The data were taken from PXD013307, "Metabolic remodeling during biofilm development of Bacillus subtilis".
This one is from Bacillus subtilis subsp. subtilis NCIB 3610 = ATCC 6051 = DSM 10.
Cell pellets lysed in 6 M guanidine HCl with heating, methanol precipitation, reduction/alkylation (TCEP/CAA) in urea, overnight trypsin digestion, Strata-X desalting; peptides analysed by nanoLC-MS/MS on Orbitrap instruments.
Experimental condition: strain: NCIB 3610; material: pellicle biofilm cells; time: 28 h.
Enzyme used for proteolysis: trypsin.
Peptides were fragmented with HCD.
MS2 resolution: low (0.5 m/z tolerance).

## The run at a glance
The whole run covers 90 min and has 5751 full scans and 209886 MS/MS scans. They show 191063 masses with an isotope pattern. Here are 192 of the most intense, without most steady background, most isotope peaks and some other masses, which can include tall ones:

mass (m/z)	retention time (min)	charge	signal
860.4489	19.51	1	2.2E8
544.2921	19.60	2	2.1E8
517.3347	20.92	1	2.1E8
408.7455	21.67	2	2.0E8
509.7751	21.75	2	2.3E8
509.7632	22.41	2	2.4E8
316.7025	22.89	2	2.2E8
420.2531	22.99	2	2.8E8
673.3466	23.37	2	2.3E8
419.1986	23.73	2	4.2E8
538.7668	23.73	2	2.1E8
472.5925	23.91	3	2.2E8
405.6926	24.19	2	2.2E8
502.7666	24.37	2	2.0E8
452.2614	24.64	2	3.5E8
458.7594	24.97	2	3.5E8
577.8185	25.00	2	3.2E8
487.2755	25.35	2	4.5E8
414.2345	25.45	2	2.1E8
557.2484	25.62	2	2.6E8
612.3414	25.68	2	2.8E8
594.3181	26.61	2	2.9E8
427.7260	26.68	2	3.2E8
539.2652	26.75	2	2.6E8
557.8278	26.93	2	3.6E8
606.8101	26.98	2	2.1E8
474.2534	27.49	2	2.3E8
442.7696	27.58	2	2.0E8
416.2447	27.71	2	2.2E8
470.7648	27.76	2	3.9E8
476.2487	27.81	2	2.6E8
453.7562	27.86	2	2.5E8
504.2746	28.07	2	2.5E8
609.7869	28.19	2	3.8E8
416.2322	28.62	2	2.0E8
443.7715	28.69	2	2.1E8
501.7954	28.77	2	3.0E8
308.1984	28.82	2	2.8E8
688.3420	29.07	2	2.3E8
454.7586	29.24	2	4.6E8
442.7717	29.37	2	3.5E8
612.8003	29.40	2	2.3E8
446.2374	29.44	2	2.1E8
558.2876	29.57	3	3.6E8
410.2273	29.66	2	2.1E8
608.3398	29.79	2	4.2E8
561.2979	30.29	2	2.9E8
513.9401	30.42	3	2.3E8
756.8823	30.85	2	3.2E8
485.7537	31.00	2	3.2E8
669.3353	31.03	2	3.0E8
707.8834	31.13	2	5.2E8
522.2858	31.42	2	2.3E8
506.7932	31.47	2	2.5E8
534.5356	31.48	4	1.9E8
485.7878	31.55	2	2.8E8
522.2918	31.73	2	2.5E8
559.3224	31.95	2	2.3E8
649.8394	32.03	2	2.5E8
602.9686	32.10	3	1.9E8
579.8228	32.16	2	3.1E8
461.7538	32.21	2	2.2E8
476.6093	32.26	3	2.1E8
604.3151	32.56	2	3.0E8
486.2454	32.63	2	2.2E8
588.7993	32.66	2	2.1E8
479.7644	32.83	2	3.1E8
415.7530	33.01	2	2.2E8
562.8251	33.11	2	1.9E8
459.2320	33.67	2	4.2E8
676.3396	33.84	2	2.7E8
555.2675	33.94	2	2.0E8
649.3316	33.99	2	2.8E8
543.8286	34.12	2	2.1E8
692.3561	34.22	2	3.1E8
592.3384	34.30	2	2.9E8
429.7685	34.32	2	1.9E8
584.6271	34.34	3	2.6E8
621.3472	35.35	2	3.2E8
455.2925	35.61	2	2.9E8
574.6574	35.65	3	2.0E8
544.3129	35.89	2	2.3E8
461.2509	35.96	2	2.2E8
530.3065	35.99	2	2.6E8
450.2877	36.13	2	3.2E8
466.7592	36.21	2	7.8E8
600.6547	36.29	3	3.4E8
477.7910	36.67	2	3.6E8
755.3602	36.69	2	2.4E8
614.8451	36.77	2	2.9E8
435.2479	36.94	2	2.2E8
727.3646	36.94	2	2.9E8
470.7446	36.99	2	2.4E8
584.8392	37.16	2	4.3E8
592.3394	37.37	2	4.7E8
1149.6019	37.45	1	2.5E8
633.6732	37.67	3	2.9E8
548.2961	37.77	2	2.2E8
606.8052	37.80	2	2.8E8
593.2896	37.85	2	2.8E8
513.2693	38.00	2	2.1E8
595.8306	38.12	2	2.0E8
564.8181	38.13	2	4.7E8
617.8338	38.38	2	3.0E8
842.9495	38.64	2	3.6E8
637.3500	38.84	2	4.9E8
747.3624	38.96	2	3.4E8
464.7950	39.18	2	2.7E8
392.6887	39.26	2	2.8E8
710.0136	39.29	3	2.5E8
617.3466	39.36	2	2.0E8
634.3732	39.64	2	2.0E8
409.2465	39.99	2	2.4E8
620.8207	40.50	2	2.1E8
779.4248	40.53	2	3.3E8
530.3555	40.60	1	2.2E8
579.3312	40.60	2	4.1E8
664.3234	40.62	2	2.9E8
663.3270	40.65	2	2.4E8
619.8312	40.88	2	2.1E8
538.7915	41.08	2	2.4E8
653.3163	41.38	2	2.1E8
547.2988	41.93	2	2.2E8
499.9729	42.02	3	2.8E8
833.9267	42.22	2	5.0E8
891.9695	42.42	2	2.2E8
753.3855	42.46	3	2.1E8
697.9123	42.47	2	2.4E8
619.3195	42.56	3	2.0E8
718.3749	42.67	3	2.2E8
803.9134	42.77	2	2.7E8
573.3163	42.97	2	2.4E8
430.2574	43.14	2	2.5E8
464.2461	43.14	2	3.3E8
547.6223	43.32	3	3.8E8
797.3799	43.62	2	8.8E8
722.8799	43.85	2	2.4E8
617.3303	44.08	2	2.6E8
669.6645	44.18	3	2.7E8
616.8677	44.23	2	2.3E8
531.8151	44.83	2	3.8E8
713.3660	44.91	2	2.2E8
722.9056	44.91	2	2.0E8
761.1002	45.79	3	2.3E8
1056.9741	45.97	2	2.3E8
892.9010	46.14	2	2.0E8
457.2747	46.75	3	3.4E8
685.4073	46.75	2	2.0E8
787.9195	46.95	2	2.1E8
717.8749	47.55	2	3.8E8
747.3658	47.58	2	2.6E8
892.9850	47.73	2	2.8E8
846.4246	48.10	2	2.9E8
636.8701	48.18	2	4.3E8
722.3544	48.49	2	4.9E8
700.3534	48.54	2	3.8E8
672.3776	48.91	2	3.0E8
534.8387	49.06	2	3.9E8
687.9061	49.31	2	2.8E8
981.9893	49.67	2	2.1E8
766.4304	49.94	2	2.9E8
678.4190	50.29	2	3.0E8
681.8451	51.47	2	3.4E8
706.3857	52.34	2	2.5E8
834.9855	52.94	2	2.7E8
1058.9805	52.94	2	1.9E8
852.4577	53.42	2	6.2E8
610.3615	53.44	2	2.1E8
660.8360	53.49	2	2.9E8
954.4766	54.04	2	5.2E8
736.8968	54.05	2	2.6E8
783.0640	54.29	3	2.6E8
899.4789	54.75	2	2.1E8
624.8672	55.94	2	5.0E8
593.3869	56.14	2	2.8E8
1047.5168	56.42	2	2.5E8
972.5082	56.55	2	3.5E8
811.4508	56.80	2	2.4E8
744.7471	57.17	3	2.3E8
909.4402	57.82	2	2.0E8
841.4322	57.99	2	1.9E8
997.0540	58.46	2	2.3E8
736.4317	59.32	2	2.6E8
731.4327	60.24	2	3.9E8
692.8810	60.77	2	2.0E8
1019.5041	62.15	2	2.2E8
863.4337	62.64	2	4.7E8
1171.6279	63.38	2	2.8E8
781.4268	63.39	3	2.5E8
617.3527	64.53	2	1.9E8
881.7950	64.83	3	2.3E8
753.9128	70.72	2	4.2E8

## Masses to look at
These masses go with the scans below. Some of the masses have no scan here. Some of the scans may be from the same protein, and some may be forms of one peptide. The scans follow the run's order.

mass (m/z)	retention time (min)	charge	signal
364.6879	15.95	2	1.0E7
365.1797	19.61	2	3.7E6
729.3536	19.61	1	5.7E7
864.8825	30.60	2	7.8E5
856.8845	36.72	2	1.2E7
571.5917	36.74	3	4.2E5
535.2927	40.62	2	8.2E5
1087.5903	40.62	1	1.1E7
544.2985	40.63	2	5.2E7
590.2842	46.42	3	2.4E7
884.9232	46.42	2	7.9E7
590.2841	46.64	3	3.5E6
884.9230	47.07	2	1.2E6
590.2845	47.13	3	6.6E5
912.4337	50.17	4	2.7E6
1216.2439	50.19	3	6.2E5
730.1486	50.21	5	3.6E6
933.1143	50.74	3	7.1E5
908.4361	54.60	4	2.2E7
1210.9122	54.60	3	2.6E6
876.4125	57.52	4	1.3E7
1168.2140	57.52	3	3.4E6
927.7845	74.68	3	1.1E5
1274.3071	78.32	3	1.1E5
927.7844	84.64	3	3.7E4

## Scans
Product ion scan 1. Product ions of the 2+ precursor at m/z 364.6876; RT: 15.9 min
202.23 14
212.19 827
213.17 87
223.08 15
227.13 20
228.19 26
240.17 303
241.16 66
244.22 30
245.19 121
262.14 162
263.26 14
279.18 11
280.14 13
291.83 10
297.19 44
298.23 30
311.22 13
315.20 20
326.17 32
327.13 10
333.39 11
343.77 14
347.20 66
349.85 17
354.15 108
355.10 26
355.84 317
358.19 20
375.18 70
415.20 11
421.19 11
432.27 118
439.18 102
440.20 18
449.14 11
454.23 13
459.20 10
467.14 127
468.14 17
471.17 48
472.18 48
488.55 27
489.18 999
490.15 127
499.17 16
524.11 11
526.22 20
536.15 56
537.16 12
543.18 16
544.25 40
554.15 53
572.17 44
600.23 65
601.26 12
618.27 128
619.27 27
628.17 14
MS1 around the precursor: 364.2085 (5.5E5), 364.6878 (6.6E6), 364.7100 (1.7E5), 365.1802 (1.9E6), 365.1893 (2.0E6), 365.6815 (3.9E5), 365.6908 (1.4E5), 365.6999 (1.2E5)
Assigned peaks: 212.19 is a2 | 240.17 is b2 | 245.19 is y5(2+) or y2-NH3 | 262.14 is y2 | 297.19 is b3 | 354.15 is b4 | 355.10 is b4 isotope | 355.84 is prec-H2O(2+) | 358.19 is y3-NH3 | 375.18 is y3 | 432.27 is y4 | 439.18 is a5 | 467.14 is b5 | 468.14 is b5 isotope | 471.17 is y5-H2O | 489.18 is y5 | 490.15 is y5 isotope | 526.22 is a6 | 536.15 is b6-H2O | 554.15 is b6 | 600.23 is y6 | 601.26 is y6 isotope
First choice: QE[Dehydrated]GGLSR (0.75)

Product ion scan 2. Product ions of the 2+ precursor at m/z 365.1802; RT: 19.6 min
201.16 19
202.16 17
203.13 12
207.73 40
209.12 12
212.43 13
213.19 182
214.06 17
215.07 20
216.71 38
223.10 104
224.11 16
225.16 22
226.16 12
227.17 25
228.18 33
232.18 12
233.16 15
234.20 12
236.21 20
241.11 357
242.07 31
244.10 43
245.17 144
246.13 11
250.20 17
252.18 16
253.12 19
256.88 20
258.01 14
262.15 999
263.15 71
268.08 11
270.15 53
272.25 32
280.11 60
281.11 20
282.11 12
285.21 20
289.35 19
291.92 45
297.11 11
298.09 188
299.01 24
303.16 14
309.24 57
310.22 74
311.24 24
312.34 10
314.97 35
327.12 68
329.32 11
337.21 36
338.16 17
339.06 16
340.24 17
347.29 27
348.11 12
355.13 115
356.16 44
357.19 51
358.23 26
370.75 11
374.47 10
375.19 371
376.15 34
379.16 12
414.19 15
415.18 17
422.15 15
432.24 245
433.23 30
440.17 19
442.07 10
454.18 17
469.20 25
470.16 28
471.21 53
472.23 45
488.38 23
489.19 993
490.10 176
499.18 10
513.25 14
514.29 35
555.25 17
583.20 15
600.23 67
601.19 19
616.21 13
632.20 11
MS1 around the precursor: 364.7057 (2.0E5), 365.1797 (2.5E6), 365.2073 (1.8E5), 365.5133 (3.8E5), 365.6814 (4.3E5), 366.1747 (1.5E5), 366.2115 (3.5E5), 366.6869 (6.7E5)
Assigned peaks: 213.19 is a2 | 223.10 is b2-H2O | 241.11 is b2 | 244.10 is y2-H2O | 245.17 is y5(2+) or y2-NH3 | 262.15 is y2 | 270.15 is a3 | 280.11 is b3-H2O | 298.09 is b3 | 327.12 is a4 | 355.13 is b4 | 375.19 is y3 | 376.15 is y3 isotope | 432.24 is y4 | 433.23 is y4 isotope | 471.21 is y5-H2O | 489.19 is y5 | 490.10 is y5 isotope
First choice: [Gln->pyro-Glu]-QEGGLSR (0.99)

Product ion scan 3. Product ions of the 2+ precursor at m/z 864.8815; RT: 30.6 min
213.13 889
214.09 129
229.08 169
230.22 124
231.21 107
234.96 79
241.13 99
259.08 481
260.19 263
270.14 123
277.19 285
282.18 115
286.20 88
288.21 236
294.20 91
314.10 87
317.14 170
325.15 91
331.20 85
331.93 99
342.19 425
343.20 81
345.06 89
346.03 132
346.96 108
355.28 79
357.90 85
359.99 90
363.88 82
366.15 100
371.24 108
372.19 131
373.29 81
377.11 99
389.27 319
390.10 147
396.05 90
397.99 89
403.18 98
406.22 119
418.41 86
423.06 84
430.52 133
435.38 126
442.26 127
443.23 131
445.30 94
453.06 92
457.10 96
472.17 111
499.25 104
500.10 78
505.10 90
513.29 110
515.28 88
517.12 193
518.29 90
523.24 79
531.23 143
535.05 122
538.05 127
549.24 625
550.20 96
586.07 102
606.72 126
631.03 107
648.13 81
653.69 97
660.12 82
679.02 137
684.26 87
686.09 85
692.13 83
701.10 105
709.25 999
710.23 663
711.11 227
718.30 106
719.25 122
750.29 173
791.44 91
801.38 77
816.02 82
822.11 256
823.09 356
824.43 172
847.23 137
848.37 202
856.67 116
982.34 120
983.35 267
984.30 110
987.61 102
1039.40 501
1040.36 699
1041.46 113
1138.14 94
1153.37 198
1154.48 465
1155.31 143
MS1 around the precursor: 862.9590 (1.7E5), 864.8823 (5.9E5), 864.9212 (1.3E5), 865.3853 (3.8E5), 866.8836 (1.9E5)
Assigned peaks: 213.13 is b2 | 270.14 is y2-H2O | 288.21 is y2 | 314.10 is a3 | 342.19 is b3 | 371.24 is y3-H2O | 372.19 is y3-NH3 | 389.27 is y3 | 531.23 is y4-H2O | 549.24 is y4 | 550.20 is y4 isotope | 709.25 is y5 | 982.34 is y7 | 1039.40 is y8 | 1153.37 is y9
First choice: LVEM[Oxidation]SNGC[Carbamidomethyl]IC[Carbamidomethyl]C[Carbamidomethyl]TLR (0.99)

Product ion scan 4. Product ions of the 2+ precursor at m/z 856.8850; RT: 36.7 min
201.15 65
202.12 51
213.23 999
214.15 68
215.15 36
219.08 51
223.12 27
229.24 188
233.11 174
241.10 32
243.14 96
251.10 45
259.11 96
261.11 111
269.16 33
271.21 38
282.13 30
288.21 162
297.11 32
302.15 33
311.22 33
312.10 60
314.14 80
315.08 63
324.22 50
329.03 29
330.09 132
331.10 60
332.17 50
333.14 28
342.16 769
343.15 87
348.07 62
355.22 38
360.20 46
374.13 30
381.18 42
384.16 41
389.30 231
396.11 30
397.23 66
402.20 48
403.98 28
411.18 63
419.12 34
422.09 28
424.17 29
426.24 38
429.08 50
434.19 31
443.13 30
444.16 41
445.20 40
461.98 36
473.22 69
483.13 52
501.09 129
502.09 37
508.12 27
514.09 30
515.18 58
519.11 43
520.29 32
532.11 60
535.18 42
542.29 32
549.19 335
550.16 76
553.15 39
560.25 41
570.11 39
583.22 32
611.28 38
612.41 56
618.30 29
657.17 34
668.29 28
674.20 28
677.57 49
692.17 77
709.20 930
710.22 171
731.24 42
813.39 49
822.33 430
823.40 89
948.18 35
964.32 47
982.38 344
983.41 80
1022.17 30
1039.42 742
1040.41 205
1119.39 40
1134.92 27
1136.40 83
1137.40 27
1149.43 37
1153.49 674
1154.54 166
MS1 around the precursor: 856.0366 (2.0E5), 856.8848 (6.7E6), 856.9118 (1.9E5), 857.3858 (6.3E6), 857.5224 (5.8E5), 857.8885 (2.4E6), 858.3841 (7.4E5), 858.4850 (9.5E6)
Against scan 3, the neutral mass is about 15.99 Da lighter. The peaks in common include scan 3's b3, y2, y3, y4, y5, y7, y8 and y9.
Assigned peaks: 213.23 is b2 | 288.21 is y2 | 314.14 is a3 | 324.22 is b3-H2O | 342.16 is b3 | 389.30 is y3 | 473.22 is b4 | 542.29 is b5-H2O | 549.19 is y4 | 550.16 is y4 isotope | 560.25 is b5 | 657.17 is b6-NH3 | 674.20 is b6 | 709.20 is y5 | 710.22 is y5 isotope | 731.24 is b7 | 822.33 is y6 | 823.40 is y6 isotope | 982.38 is y7 | 983.41 is y7 isotope | 1039.42 is y8 | 1040.41 is y8 isotope | 1136.40 is y9-NH3 | 1137.40 is y9-NH3 isotope | 1153.49 is y9 | 1154.54 is y9 isotope
First choice: LVEMSNGC[Carbamidomethyl]IC[Carbamidomethyl]C[Carbamidomethyl]TLR (0.99)

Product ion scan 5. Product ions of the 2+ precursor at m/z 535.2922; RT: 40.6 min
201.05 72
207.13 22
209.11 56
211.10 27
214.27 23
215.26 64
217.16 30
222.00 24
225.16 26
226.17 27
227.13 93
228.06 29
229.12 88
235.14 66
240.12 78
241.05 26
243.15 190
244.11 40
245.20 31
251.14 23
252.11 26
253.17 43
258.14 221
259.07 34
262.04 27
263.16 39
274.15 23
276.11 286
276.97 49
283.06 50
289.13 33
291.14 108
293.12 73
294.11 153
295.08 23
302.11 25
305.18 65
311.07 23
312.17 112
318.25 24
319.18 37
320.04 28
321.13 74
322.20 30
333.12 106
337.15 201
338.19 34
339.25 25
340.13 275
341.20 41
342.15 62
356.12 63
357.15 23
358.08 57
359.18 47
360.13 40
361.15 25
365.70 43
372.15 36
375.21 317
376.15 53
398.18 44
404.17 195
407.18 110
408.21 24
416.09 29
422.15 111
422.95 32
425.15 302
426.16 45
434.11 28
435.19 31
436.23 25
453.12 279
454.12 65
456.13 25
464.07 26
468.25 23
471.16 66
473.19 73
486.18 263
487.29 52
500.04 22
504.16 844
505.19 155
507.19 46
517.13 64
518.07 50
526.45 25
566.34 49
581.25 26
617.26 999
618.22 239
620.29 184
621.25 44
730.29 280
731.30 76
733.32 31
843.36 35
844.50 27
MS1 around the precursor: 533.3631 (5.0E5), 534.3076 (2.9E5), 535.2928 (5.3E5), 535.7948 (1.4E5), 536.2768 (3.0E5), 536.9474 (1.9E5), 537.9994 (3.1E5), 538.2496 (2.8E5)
Assigned peaks: 227.13 is b2 | 258.14 is y2-H2O | 276.11 is y2 | 312.17 is a3 | 340.13 is b3 | 375.21 is y3 | 376.15 is y3 isotope | 422.15 is y7(2+) | 425.15 is a4 | 435.19 is b4-H2O | 453.12 is b4 | 454.12 is b4 isotope | 486.18 is y4-H2O | 487.29 is y4-H2O isotope | 504.16 is y4 | 505.19 is y4 isotope | 566.34 is b5 | 617.26 is y5 | 618.22 is y5 isotope | 730.29 is y6 | 731.30 is y6 isotope
First choice: ED[Dehydrated]LLIEVEK (0.60); E[Dehydrated]DLLIEVEK (0.25)
These differ only in where the modification sits.

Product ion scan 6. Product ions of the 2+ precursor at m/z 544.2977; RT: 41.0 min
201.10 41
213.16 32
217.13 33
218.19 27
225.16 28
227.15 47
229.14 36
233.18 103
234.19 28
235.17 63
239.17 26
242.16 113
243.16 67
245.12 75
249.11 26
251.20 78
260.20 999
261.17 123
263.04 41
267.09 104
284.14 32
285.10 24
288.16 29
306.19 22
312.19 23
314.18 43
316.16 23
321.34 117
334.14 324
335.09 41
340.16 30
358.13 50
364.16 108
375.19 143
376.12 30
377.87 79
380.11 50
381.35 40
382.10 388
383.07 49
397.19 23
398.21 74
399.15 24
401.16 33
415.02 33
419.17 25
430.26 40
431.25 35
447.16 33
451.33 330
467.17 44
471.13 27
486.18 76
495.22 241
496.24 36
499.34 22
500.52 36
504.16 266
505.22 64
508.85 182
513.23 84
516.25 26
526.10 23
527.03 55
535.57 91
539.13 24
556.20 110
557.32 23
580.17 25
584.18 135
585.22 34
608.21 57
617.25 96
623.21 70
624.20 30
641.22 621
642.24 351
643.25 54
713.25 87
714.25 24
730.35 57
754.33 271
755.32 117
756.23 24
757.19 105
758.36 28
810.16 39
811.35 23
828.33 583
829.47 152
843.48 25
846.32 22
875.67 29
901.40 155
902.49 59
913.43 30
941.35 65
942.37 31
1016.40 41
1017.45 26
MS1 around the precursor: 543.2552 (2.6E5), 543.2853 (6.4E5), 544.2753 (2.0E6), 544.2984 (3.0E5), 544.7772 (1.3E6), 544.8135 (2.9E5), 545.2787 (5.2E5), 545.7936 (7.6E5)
Assigned peaks: 245.12 is b2 | 340.16 is b3-H2O | 375.19 is y3 | 376.12 is y3 isotope | 471.13 is b4 | 486.18 is y4-H2O | 504.16 is y4 | 505.22 is y4 isotope | 556.20 is a5 | 584.18 is b5 | 585.22 is b5 isotope | 617.25 is y5 | 713.25 is b6 | 714.25 is b6 isotope | 730.35 is y6 | 843.48 is y7
First choice: EDLLIEVEK (0.90)

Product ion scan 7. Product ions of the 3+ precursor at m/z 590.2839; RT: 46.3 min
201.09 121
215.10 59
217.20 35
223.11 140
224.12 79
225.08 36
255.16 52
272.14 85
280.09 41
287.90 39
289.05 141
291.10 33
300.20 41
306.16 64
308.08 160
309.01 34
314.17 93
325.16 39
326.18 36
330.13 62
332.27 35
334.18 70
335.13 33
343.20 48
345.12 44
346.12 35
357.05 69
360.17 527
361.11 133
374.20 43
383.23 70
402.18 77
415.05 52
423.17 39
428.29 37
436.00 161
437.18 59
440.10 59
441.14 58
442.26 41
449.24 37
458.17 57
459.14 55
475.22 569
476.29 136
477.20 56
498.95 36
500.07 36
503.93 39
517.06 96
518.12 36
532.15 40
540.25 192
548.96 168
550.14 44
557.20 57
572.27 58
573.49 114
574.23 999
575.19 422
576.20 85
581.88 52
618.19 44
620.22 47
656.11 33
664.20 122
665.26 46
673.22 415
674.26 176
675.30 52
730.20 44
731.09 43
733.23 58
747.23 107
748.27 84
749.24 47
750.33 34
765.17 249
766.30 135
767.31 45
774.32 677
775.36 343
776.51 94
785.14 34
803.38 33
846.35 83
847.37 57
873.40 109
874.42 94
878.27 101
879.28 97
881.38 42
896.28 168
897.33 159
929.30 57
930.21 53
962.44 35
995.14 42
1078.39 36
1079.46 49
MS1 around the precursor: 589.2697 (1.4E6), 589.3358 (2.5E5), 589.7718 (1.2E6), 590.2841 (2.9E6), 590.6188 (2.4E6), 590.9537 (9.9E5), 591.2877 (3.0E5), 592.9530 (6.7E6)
Assigned peaks: 272.14 is y2-NH3 | 289.05 is y2 | 308.08 is b2 | 360.17 is y3 | 361.11 is y3 isotope | 436.00 is b3 | 458.17 is y4-NH3 | 475.22 is y4 | 476.29 is y4 isotope | 532.15 is b4-NH3 | 548.96 is b9(2+) | 557.20 is y5-NH3 | 574.23 is y5 | 575.19 is y5 isotope | 664.20 is b5 | 665.26 is b5 isotope | 673.22 is y6 | 674.26 is y6 isotope | 747.23 is b6-H2O | 765.17 is b6 | 766.30 is b6 isotope | 774.32 is y7 | 775.36 is y7 isotope | 873.40 is y8 | 878.27 is b7-H2O | 896.28 is b7
First choice: FC[Carbamidomethyl]QLDTMVTVVDANR (0.99)

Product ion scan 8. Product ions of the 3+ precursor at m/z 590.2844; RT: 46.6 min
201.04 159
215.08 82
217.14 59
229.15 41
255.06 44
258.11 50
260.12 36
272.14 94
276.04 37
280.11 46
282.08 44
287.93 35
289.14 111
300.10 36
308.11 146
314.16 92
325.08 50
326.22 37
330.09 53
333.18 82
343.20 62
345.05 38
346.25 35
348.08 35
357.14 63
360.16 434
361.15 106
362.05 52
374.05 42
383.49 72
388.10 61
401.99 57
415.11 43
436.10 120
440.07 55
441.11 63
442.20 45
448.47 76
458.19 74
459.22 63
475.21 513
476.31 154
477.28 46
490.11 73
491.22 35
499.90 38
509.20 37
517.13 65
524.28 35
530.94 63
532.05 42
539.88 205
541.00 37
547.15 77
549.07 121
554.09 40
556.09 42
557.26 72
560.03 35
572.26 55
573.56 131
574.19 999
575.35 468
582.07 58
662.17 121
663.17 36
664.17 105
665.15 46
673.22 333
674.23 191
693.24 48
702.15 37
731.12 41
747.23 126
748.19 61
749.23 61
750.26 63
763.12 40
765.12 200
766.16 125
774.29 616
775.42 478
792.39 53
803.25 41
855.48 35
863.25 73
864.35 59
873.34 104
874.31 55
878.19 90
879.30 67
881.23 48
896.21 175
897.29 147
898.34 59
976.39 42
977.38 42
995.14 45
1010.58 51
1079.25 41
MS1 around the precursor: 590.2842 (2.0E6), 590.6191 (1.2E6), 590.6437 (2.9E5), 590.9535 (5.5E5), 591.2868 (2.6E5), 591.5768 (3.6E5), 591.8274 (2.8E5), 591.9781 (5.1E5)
Same precursor as scan 7 and at about the same time. Shared peaks include scan 7's b7, y2, y3, y4, y5, y6, y7 and y8.
Assigned peaks: 272.14 is y2-NH3 | 289.14 is y2 | 308.11 is b2 | 360.16 is y3 | 361.15 is y3 isotope | 436.10 is b3 | 475.21 is y4 | 476.31 is y4 isotope | 539.88 is b9-H2O(2+) | 549.07 is b4 | 574.19 is y5 | 575.35 is y5 isotope | 664.17 is b5 | 665.15 is b5 isotope | 673.22 is y6 | 674.23 is y6 isotope | 747.23 is b6-H2O | 765.12 is b6 | 766.16 is b6 isotope | 774.29 is y7 | 873.34 is y8 | 874.31 is y8 isotope | 878.19 is b7-H2O | 896.21 is b7
First choice: FC[Carbamidomethyl]QLDTMVTVVDANR (0.99)

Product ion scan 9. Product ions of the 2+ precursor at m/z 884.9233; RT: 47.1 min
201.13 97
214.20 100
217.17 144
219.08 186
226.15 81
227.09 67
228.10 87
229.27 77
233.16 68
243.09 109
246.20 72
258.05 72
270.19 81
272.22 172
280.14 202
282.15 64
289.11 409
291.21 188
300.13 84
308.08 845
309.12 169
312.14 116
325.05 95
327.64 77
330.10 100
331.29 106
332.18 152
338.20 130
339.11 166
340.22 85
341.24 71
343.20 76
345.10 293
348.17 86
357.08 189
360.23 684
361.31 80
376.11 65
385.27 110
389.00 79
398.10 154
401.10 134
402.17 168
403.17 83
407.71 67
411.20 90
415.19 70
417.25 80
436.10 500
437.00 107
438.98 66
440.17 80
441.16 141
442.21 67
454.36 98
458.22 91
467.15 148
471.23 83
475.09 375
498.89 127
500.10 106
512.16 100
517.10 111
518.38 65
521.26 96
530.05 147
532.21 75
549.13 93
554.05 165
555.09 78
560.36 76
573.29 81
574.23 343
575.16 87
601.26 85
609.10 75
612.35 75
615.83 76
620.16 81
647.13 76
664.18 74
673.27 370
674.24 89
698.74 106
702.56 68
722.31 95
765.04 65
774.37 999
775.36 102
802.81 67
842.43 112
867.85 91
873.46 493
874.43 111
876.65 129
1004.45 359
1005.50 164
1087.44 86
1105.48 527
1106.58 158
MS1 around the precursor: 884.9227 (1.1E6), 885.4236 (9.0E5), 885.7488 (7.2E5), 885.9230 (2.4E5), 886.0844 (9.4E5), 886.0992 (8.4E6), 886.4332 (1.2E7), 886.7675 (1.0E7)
The same neutral mass as scan 8, in a different charge state. Recurring here: that scan's b5, y2, y3, y4, y5, y6, y7 and y8.
Assigned peaks: 280.14 is a2 | 289.11 is y2 | 308.08 is b2 | 343.20 is y3-NH3 | 360.23 is y3 | 361.31 is y3 isotope | 436.10 is b3 | 437.00 is b3 isotope | 475.09 is y4 | 521.26 is a4 | 532.21 is b4-NH3 | 549.13 is b4 | 574.23 is y5 | 575.16 is y5 isotope | 647.13 is b5-NH3 | 664.18 is b5 | 673.27 is y6 | 674.24 is y6 isotope | 774.37 is y7 | 775.36 is y7 isotope | 873.46 is y8 | 874.43 is y8 isotope | 1004.45 is y9 | 1005.50 is y9 isotope | 1105.48 is y10 | 1106.58 is y10 isotope
First choice: FC[Carbamidomethyl]QLDTMVTVVDANR (0.99)

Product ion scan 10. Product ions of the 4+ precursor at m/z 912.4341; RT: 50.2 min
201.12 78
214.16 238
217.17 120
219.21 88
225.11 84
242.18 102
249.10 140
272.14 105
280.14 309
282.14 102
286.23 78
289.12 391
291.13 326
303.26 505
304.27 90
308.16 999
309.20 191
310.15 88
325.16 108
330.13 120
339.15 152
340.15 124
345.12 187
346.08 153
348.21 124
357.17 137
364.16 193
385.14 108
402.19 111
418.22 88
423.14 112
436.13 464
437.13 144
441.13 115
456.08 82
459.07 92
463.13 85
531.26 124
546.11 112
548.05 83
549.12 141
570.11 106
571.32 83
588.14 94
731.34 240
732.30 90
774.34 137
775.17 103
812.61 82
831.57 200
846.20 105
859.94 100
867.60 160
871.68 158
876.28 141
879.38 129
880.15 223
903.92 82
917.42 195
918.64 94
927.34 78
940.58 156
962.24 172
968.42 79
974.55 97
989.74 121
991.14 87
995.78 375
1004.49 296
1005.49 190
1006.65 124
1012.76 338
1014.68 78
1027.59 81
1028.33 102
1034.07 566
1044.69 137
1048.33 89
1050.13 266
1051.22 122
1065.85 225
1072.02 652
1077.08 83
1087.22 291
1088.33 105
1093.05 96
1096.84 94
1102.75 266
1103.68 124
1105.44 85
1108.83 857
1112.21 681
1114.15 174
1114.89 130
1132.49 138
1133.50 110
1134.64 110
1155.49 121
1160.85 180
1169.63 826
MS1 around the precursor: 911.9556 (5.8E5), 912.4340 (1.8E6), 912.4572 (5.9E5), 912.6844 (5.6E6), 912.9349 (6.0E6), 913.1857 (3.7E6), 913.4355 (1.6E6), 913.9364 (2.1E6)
Relative to scan 9, the neutral mass is about 1877.88 Da heavier. The peaks in common include that scan's b2, b3 and b4.
Assigned peaks: 280.14 is a2 | 286.23 is y2-NH3 | 303.26 is y2 | 308.16 is b2 | 418.22 is y3 | 436.13 is b3 | 437.13 is b3 isotope | 531.26 is y4 | 549.12 is b4 | 731.34 is y6 | 732.30 is y6 isotope | 917.42 is y8 | 1004.49 is y9 | 1005.49 is y9 isotope | 1132.49 is y10 | 1133.50 is y10 isotope
First choice: FC[Carbamidomethyl]QLDTM[Oxidation]VTVVDANRFWHDYQSGESLLDRK (0.99)

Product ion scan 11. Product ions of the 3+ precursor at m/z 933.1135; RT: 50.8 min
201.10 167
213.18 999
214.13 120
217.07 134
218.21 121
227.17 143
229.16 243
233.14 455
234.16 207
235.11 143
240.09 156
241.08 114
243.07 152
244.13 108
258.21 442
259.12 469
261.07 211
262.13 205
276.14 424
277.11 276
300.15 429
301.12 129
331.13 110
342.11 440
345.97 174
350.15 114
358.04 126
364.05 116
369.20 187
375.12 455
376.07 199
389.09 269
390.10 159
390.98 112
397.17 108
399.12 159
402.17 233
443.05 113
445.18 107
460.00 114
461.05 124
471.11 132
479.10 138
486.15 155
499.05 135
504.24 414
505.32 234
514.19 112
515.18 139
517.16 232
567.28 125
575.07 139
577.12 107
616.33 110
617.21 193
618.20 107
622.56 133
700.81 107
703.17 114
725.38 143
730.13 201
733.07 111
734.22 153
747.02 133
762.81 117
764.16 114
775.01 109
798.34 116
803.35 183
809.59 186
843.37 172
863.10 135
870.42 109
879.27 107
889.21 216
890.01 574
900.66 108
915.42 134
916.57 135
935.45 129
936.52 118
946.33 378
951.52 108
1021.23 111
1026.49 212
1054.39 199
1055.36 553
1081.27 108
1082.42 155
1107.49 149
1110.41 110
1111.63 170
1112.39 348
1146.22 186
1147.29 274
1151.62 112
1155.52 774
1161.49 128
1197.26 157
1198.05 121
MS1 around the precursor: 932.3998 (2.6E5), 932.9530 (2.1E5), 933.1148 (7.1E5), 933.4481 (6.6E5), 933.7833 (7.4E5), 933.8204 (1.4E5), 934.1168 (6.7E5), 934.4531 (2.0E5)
Assigned peaks: 213.18 is b2 | 259.12 is y2-NH3 | 276.14 is y2 | 342.11 is b3 | 375.12 is y3 | 504.24 is y4 | 809.59 is y13(2+) | 946.33 is y15(2+) | 1054.39 is y17(2+) | 1111.63 is y18(2+) | 1155.52 is y19(2+)
First choice: LVEM[Oxidation]SNGC[Carbamidomethyl]IC[Carbamidomethyl]C[Carbamidomethyl]TLREDLLIEVEK (0.99)

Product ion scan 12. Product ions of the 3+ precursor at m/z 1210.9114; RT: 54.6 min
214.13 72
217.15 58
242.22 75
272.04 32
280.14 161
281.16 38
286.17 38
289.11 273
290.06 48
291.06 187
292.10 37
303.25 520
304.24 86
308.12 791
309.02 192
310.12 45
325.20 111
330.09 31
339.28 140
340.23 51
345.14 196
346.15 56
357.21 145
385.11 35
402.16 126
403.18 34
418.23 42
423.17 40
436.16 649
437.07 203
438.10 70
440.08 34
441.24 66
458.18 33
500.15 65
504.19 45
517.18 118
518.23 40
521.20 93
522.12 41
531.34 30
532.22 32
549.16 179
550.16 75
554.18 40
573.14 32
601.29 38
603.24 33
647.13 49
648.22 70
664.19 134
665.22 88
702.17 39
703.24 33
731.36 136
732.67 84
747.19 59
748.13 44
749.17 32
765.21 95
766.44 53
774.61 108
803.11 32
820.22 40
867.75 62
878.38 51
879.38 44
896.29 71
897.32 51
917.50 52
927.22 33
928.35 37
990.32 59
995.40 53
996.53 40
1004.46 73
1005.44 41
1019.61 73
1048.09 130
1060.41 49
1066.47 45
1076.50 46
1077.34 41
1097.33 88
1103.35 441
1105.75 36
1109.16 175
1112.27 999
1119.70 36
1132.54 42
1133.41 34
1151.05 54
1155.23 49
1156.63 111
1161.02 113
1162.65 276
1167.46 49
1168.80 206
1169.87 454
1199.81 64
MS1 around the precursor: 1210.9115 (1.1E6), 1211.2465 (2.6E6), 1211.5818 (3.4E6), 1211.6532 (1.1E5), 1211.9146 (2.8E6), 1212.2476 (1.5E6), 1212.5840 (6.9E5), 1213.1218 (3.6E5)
Relative to scan 10, this peptide measures about 15.99 Da lighter. The peaks in common include scan 10's b4, y2, y3, y4, y6, y8, y9 and y10.
Assigned peaks: 280.14 is a2 | 286.17 is y2-NH3 | 291.06 is b2-NH3 | 303.25 is y2 | 308.12 is b2 | 418.23 is y3 | 436.16 is b3 | 437.07 is b3 isotope | 521.20 is a4 | 531.34 is y4 | 532.22 is b4-NH3 | 549.16 is b4 | 550.16 is b4 isotope | 664.19 is b5 | 731.36 is y6 | 765.21 is b6 | 774.61 is y13(2+) | 896.29 is b7 | 897.32 is b7 isotope | 917.50 is y8 | 995.40 is b8 | 996.53 is b8 isotope | 1004.46 is y9 | 1005.44 is y9 isotope | 1132.54 is y10 | 1133.41 is y10 isotope | 1168.80 is b19(2+) or y19(2+)
First choice: FC[Carbamidomethyl]QLDTMVTVVDANRFWHDYQSGESLLDRK (0.99)

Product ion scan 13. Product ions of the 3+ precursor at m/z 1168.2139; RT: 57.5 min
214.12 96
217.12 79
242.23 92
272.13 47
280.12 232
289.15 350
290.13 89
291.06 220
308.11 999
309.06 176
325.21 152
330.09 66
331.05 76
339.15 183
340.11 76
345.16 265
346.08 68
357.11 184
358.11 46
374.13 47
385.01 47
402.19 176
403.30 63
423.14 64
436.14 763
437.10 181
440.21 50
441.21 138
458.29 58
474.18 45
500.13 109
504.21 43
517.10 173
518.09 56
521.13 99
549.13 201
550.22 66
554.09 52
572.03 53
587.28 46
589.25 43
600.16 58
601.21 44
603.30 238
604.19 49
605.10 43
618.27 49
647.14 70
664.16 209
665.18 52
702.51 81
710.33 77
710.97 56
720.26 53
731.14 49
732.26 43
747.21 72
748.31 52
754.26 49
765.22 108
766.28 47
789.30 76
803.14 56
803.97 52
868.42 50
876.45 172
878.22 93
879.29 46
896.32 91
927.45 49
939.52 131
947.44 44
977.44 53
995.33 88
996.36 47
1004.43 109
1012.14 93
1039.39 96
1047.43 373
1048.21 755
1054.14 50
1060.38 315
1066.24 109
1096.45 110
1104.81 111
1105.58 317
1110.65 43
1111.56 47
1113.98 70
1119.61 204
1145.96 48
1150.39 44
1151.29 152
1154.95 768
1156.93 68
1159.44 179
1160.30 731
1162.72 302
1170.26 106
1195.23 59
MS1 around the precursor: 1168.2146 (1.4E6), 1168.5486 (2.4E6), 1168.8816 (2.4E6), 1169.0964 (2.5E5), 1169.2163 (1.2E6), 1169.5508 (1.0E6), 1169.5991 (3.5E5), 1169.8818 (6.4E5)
Relative to scan 12, the neutral mass is about 128.09 Da lighter. The peaks in common include that scan's b2, b3, b4, b5, b6, b7 and b8. Shifted by that mass, divided by the ion's charge: that scan's y3 to 290.13 (y2 here), y6 to 603.30 (y5 here), y9 to 876.45 (y8 here), y10 to 1004.43 (y9 here), y13(2+) to 710.33 (y12(2+) here).
Assigned peaks: 272.13 is y2-H2O | 280.12 is a2 | 290.13 is y2 | 308.11 is b2 | 436.14 is b3 | 437.10 is b3 isotope | 549.13 is b4 | 550.22 is b4 isotope | 603.30 is y5 | 604.19 is y5 isotope | 664.16 is b5 | 665.18 is b5 isotope | 710.33 is y12(2+) | 765.22 is b6 | 766.28 is b6 isotope | 876.45 is y8 | 896.32 is b7 | 977.44 is b8-H2O | 995.33 is b8 | 996.36 is b8 isotope | 1004.43 is y9 | 1012.14 is y16(2+) | 1047.43 is y17(2+) | 1096.45 is b9 | 1154.95 is y19(2+)
First choice: FC[Carbamidomethyl]QLDTMVTVVDANRFWHDYQSGESLLDR (0.99)

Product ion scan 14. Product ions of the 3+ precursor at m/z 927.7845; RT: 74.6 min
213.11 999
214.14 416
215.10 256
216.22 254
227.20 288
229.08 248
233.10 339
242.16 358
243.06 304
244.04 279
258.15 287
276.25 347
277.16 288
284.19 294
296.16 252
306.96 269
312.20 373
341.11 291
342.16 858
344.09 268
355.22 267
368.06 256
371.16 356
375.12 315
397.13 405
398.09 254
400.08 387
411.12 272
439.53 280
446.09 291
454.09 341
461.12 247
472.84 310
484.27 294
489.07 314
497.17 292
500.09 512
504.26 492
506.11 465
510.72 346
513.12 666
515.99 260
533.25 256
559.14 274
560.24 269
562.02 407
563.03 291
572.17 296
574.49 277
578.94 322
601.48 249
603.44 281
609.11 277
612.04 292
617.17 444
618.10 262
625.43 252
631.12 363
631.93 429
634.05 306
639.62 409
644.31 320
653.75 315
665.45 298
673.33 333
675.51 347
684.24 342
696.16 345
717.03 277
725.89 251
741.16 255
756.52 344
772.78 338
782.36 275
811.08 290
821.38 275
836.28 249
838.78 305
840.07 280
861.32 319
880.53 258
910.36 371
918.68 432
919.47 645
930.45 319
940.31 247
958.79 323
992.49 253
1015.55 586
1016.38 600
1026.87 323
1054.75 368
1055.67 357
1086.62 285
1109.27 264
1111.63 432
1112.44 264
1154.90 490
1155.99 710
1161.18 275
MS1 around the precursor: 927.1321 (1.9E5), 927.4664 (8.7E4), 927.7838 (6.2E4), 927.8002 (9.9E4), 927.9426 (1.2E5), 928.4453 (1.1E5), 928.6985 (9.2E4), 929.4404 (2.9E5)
Relative to scan 11, this peptide measures about 15.99 Da lighter. The peaks in common include that scan's b2, b3, y2, y3, y4, y17(2+) and y18(2+).
Assigned peaks: 213.11 is b2 | 258.15 is y2-H2O | 276.25 is y2 | 342.16 is b3 | 375.12 is y3 | 504.26 is y4 | 617.17 is y5 | 631.12 is y15(3+) | 1026.87 is b17(2+) | 1054.75 is y17(2+) | 1111.63 is y18(2+) | 1154.90 is y19(2+)
First choice: LVEMSNGC[Carbamidomethyl]IC[Carbamidomethyl]C[Carbamidomethyl]TLREDLLIEVEK (0.99)

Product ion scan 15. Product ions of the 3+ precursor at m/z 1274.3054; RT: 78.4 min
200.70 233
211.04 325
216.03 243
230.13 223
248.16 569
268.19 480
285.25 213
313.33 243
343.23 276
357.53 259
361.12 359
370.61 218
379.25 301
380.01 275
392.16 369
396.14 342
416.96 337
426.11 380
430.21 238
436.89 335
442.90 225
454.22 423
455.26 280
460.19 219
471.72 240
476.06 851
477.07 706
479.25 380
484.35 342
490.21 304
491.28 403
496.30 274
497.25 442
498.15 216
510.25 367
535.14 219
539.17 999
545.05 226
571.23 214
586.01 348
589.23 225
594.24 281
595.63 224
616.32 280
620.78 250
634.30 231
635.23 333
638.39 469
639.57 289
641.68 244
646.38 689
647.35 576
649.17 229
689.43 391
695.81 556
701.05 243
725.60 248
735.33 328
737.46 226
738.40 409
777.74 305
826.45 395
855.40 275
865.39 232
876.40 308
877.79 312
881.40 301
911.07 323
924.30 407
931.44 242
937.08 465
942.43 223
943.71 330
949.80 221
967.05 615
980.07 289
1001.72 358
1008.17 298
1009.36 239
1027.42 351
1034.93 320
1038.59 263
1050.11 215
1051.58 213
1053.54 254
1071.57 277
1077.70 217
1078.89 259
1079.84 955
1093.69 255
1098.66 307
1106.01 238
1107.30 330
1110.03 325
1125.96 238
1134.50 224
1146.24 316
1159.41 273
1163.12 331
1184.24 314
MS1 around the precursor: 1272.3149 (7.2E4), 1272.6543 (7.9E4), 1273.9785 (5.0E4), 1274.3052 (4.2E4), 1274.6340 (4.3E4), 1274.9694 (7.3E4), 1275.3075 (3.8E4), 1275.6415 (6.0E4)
Assigned peaks: 230.13 is y2-H2O | 248.16 is y2 | 343.23 is y3-H2O | 361.12 is y3 | 426.11 is b3 | 476.06 is y4 | 539.17 is b4 | 571.23 is y5-H2O | 589.23 is y5 | 638.39 is b5 | 646.38 is y6 | 1078.89 is y19(2+) | 1184.24 is y21(2+)
First choice: FDYIVIESTGISEPIPVAQTFSYIDEEMGIDLTK (0.90)

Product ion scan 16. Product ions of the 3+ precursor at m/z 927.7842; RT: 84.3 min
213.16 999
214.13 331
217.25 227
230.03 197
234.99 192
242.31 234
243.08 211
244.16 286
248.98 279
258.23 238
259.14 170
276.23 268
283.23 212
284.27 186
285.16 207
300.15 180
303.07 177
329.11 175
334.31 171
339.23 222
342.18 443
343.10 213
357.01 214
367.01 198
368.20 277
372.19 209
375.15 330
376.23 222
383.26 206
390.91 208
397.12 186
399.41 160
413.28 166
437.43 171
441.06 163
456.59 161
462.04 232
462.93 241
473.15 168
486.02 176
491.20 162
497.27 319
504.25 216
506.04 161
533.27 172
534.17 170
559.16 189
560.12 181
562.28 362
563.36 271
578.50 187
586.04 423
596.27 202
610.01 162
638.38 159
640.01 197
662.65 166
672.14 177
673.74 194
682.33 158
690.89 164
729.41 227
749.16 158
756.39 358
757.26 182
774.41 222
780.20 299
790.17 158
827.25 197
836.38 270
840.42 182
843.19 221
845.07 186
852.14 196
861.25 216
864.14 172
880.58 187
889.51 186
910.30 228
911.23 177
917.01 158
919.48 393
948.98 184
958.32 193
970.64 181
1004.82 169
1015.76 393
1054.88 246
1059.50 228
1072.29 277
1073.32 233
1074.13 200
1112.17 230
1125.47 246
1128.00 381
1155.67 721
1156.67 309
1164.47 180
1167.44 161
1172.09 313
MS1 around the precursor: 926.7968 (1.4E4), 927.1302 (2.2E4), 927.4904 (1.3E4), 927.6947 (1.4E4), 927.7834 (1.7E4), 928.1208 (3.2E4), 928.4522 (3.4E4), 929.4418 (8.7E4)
Same precursor as scan 14, but 10 min later. Recurring here: that scan's b2, b3, y2, y3 and y4.
Assigned peaks: 213.16 is b2 | 276.23 is y2 | 342.18 is b3 | 375.15 is y3 | 473.15 is b4 | 504.25 is y4 | 729.41 is y12(2+) | 889.51 is y14(2+) | 1164.47 is b10
First choice: LVEMSNGC[Carbamidomethyl]IC[Carbamidomethyl]C[Carbamidomethyl]TLREDLLIEVEK (0.99)

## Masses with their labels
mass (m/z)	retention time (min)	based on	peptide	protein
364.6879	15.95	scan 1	QE[Dehydrated]GGLSR (uncertain)	yciC, if the peptide is right
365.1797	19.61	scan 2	[Gln->pyro-Glu]-QEGGLSR	yciC
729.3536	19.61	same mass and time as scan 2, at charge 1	[Gln->pyro-Glu]-QEGGLSR	yciC
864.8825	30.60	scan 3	LVEM[Oxidation]SNGC[Carbamidomethyl]IC[Carbamidomethyl]C[Carbamidomethyl]TLR	yciC
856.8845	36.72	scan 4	LVEMSNGC[Carbamidomethyl]IC[Carbamidomethyl]C[Carbamidomethyl]TLR	yciC
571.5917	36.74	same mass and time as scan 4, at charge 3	LVEMSNGC[Carbamidomethyl]IC[Carbamidomethyl]C[Carbamidomethyl]TLR	yciC
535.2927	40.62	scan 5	ED[Dehydrated]LLIEVEK (site uncertain)	yciC
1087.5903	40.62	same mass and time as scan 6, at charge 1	EDLLIEVEK	yciC
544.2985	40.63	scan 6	EDLLIEVEK	yciC
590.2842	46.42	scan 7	FC[Carbamidomethyl]QLDTMVTVVDANR	yciC
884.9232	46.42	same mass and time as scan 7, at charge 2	FC[Carbamidomethyl]QLDTMVTVVDANR	yciC
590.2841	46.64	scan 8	FC[Carbamidomethyl]QLDTMVTVVDANR	yciC
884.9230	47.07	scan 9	FC[Carbamidomethyl]QLDTMVTVVDANR	yciC
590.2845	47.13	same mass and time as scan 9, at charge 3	FC[Carbamidomethyl]QLDTMVTVVDANR	yciC
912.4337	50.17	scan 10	FC[Carbamidomethyl]QLDTM[Oxidation]VTVVDANRFWHDYQSGESLLDRK	yciC
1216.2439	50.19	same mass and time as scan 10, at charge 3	FC[Carbamidomethyl]QLDTM[Oxidation]VTVVDANRFWHDYQSGESLLDRK	yciC
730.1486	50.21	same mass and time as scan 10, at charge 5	FC[Carbamidomethyl]QLDTM[Oxidation]VTVVDANRFWHDYQSGESLLDRK	yciC
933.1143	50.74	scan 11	LVEM[Oxidation]SNGC[Carbamidomethyl]IC[Carbamidomethyl]C[Carbamidomethyl]TLREDLLIEVEK	yciC
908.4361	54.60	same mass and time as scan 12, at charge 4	FC[Carbamidomethyl]QLDTMVTVVDANRFWHDYQSGESLLDRK	yciC
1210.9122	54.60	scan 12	FC[Carbamidomethyl]QLDTMVTVVDANRFWHDYQSGESLLDRK	yciC
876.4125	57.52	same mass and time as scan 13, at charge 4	FC[Carbamidomethyl]QLDTMVTVVDANRFWHDYQSGESLLDR	yciC
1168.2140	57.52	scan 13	FC[Carbamidomethyl]QLDTMVTVVDANRFWHDYQSGESLLDR	yciC
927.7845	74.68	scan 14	LVEMSNGC[Carbamidomethyl]IC[Carbamidomethyl]C[Carbamidomethyl]TLREDLLIEVEK	yciC
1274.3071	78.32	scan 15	FDYIVIESTGISEPIPVAQTFSYIDEEMGIDLTK	yciC
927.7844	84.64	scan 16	LVEMSNGC[Carbamidomethyl]IC[Carbamidomethyl]C[Carbamidomethyl]TLREDLLIEVEK	yciC

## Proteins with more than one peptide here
- Scans 2, 3, 4, 5, 6, 7, 8, 9, 10, 11, 12, 13, 14, 15 and 16: 8 peptides of Zinc chaperone YciC (yciC, P94400). These scans cover residues 52-58, 63-85 and 92-155 of its 397 residues. Scan 1 may belong here too.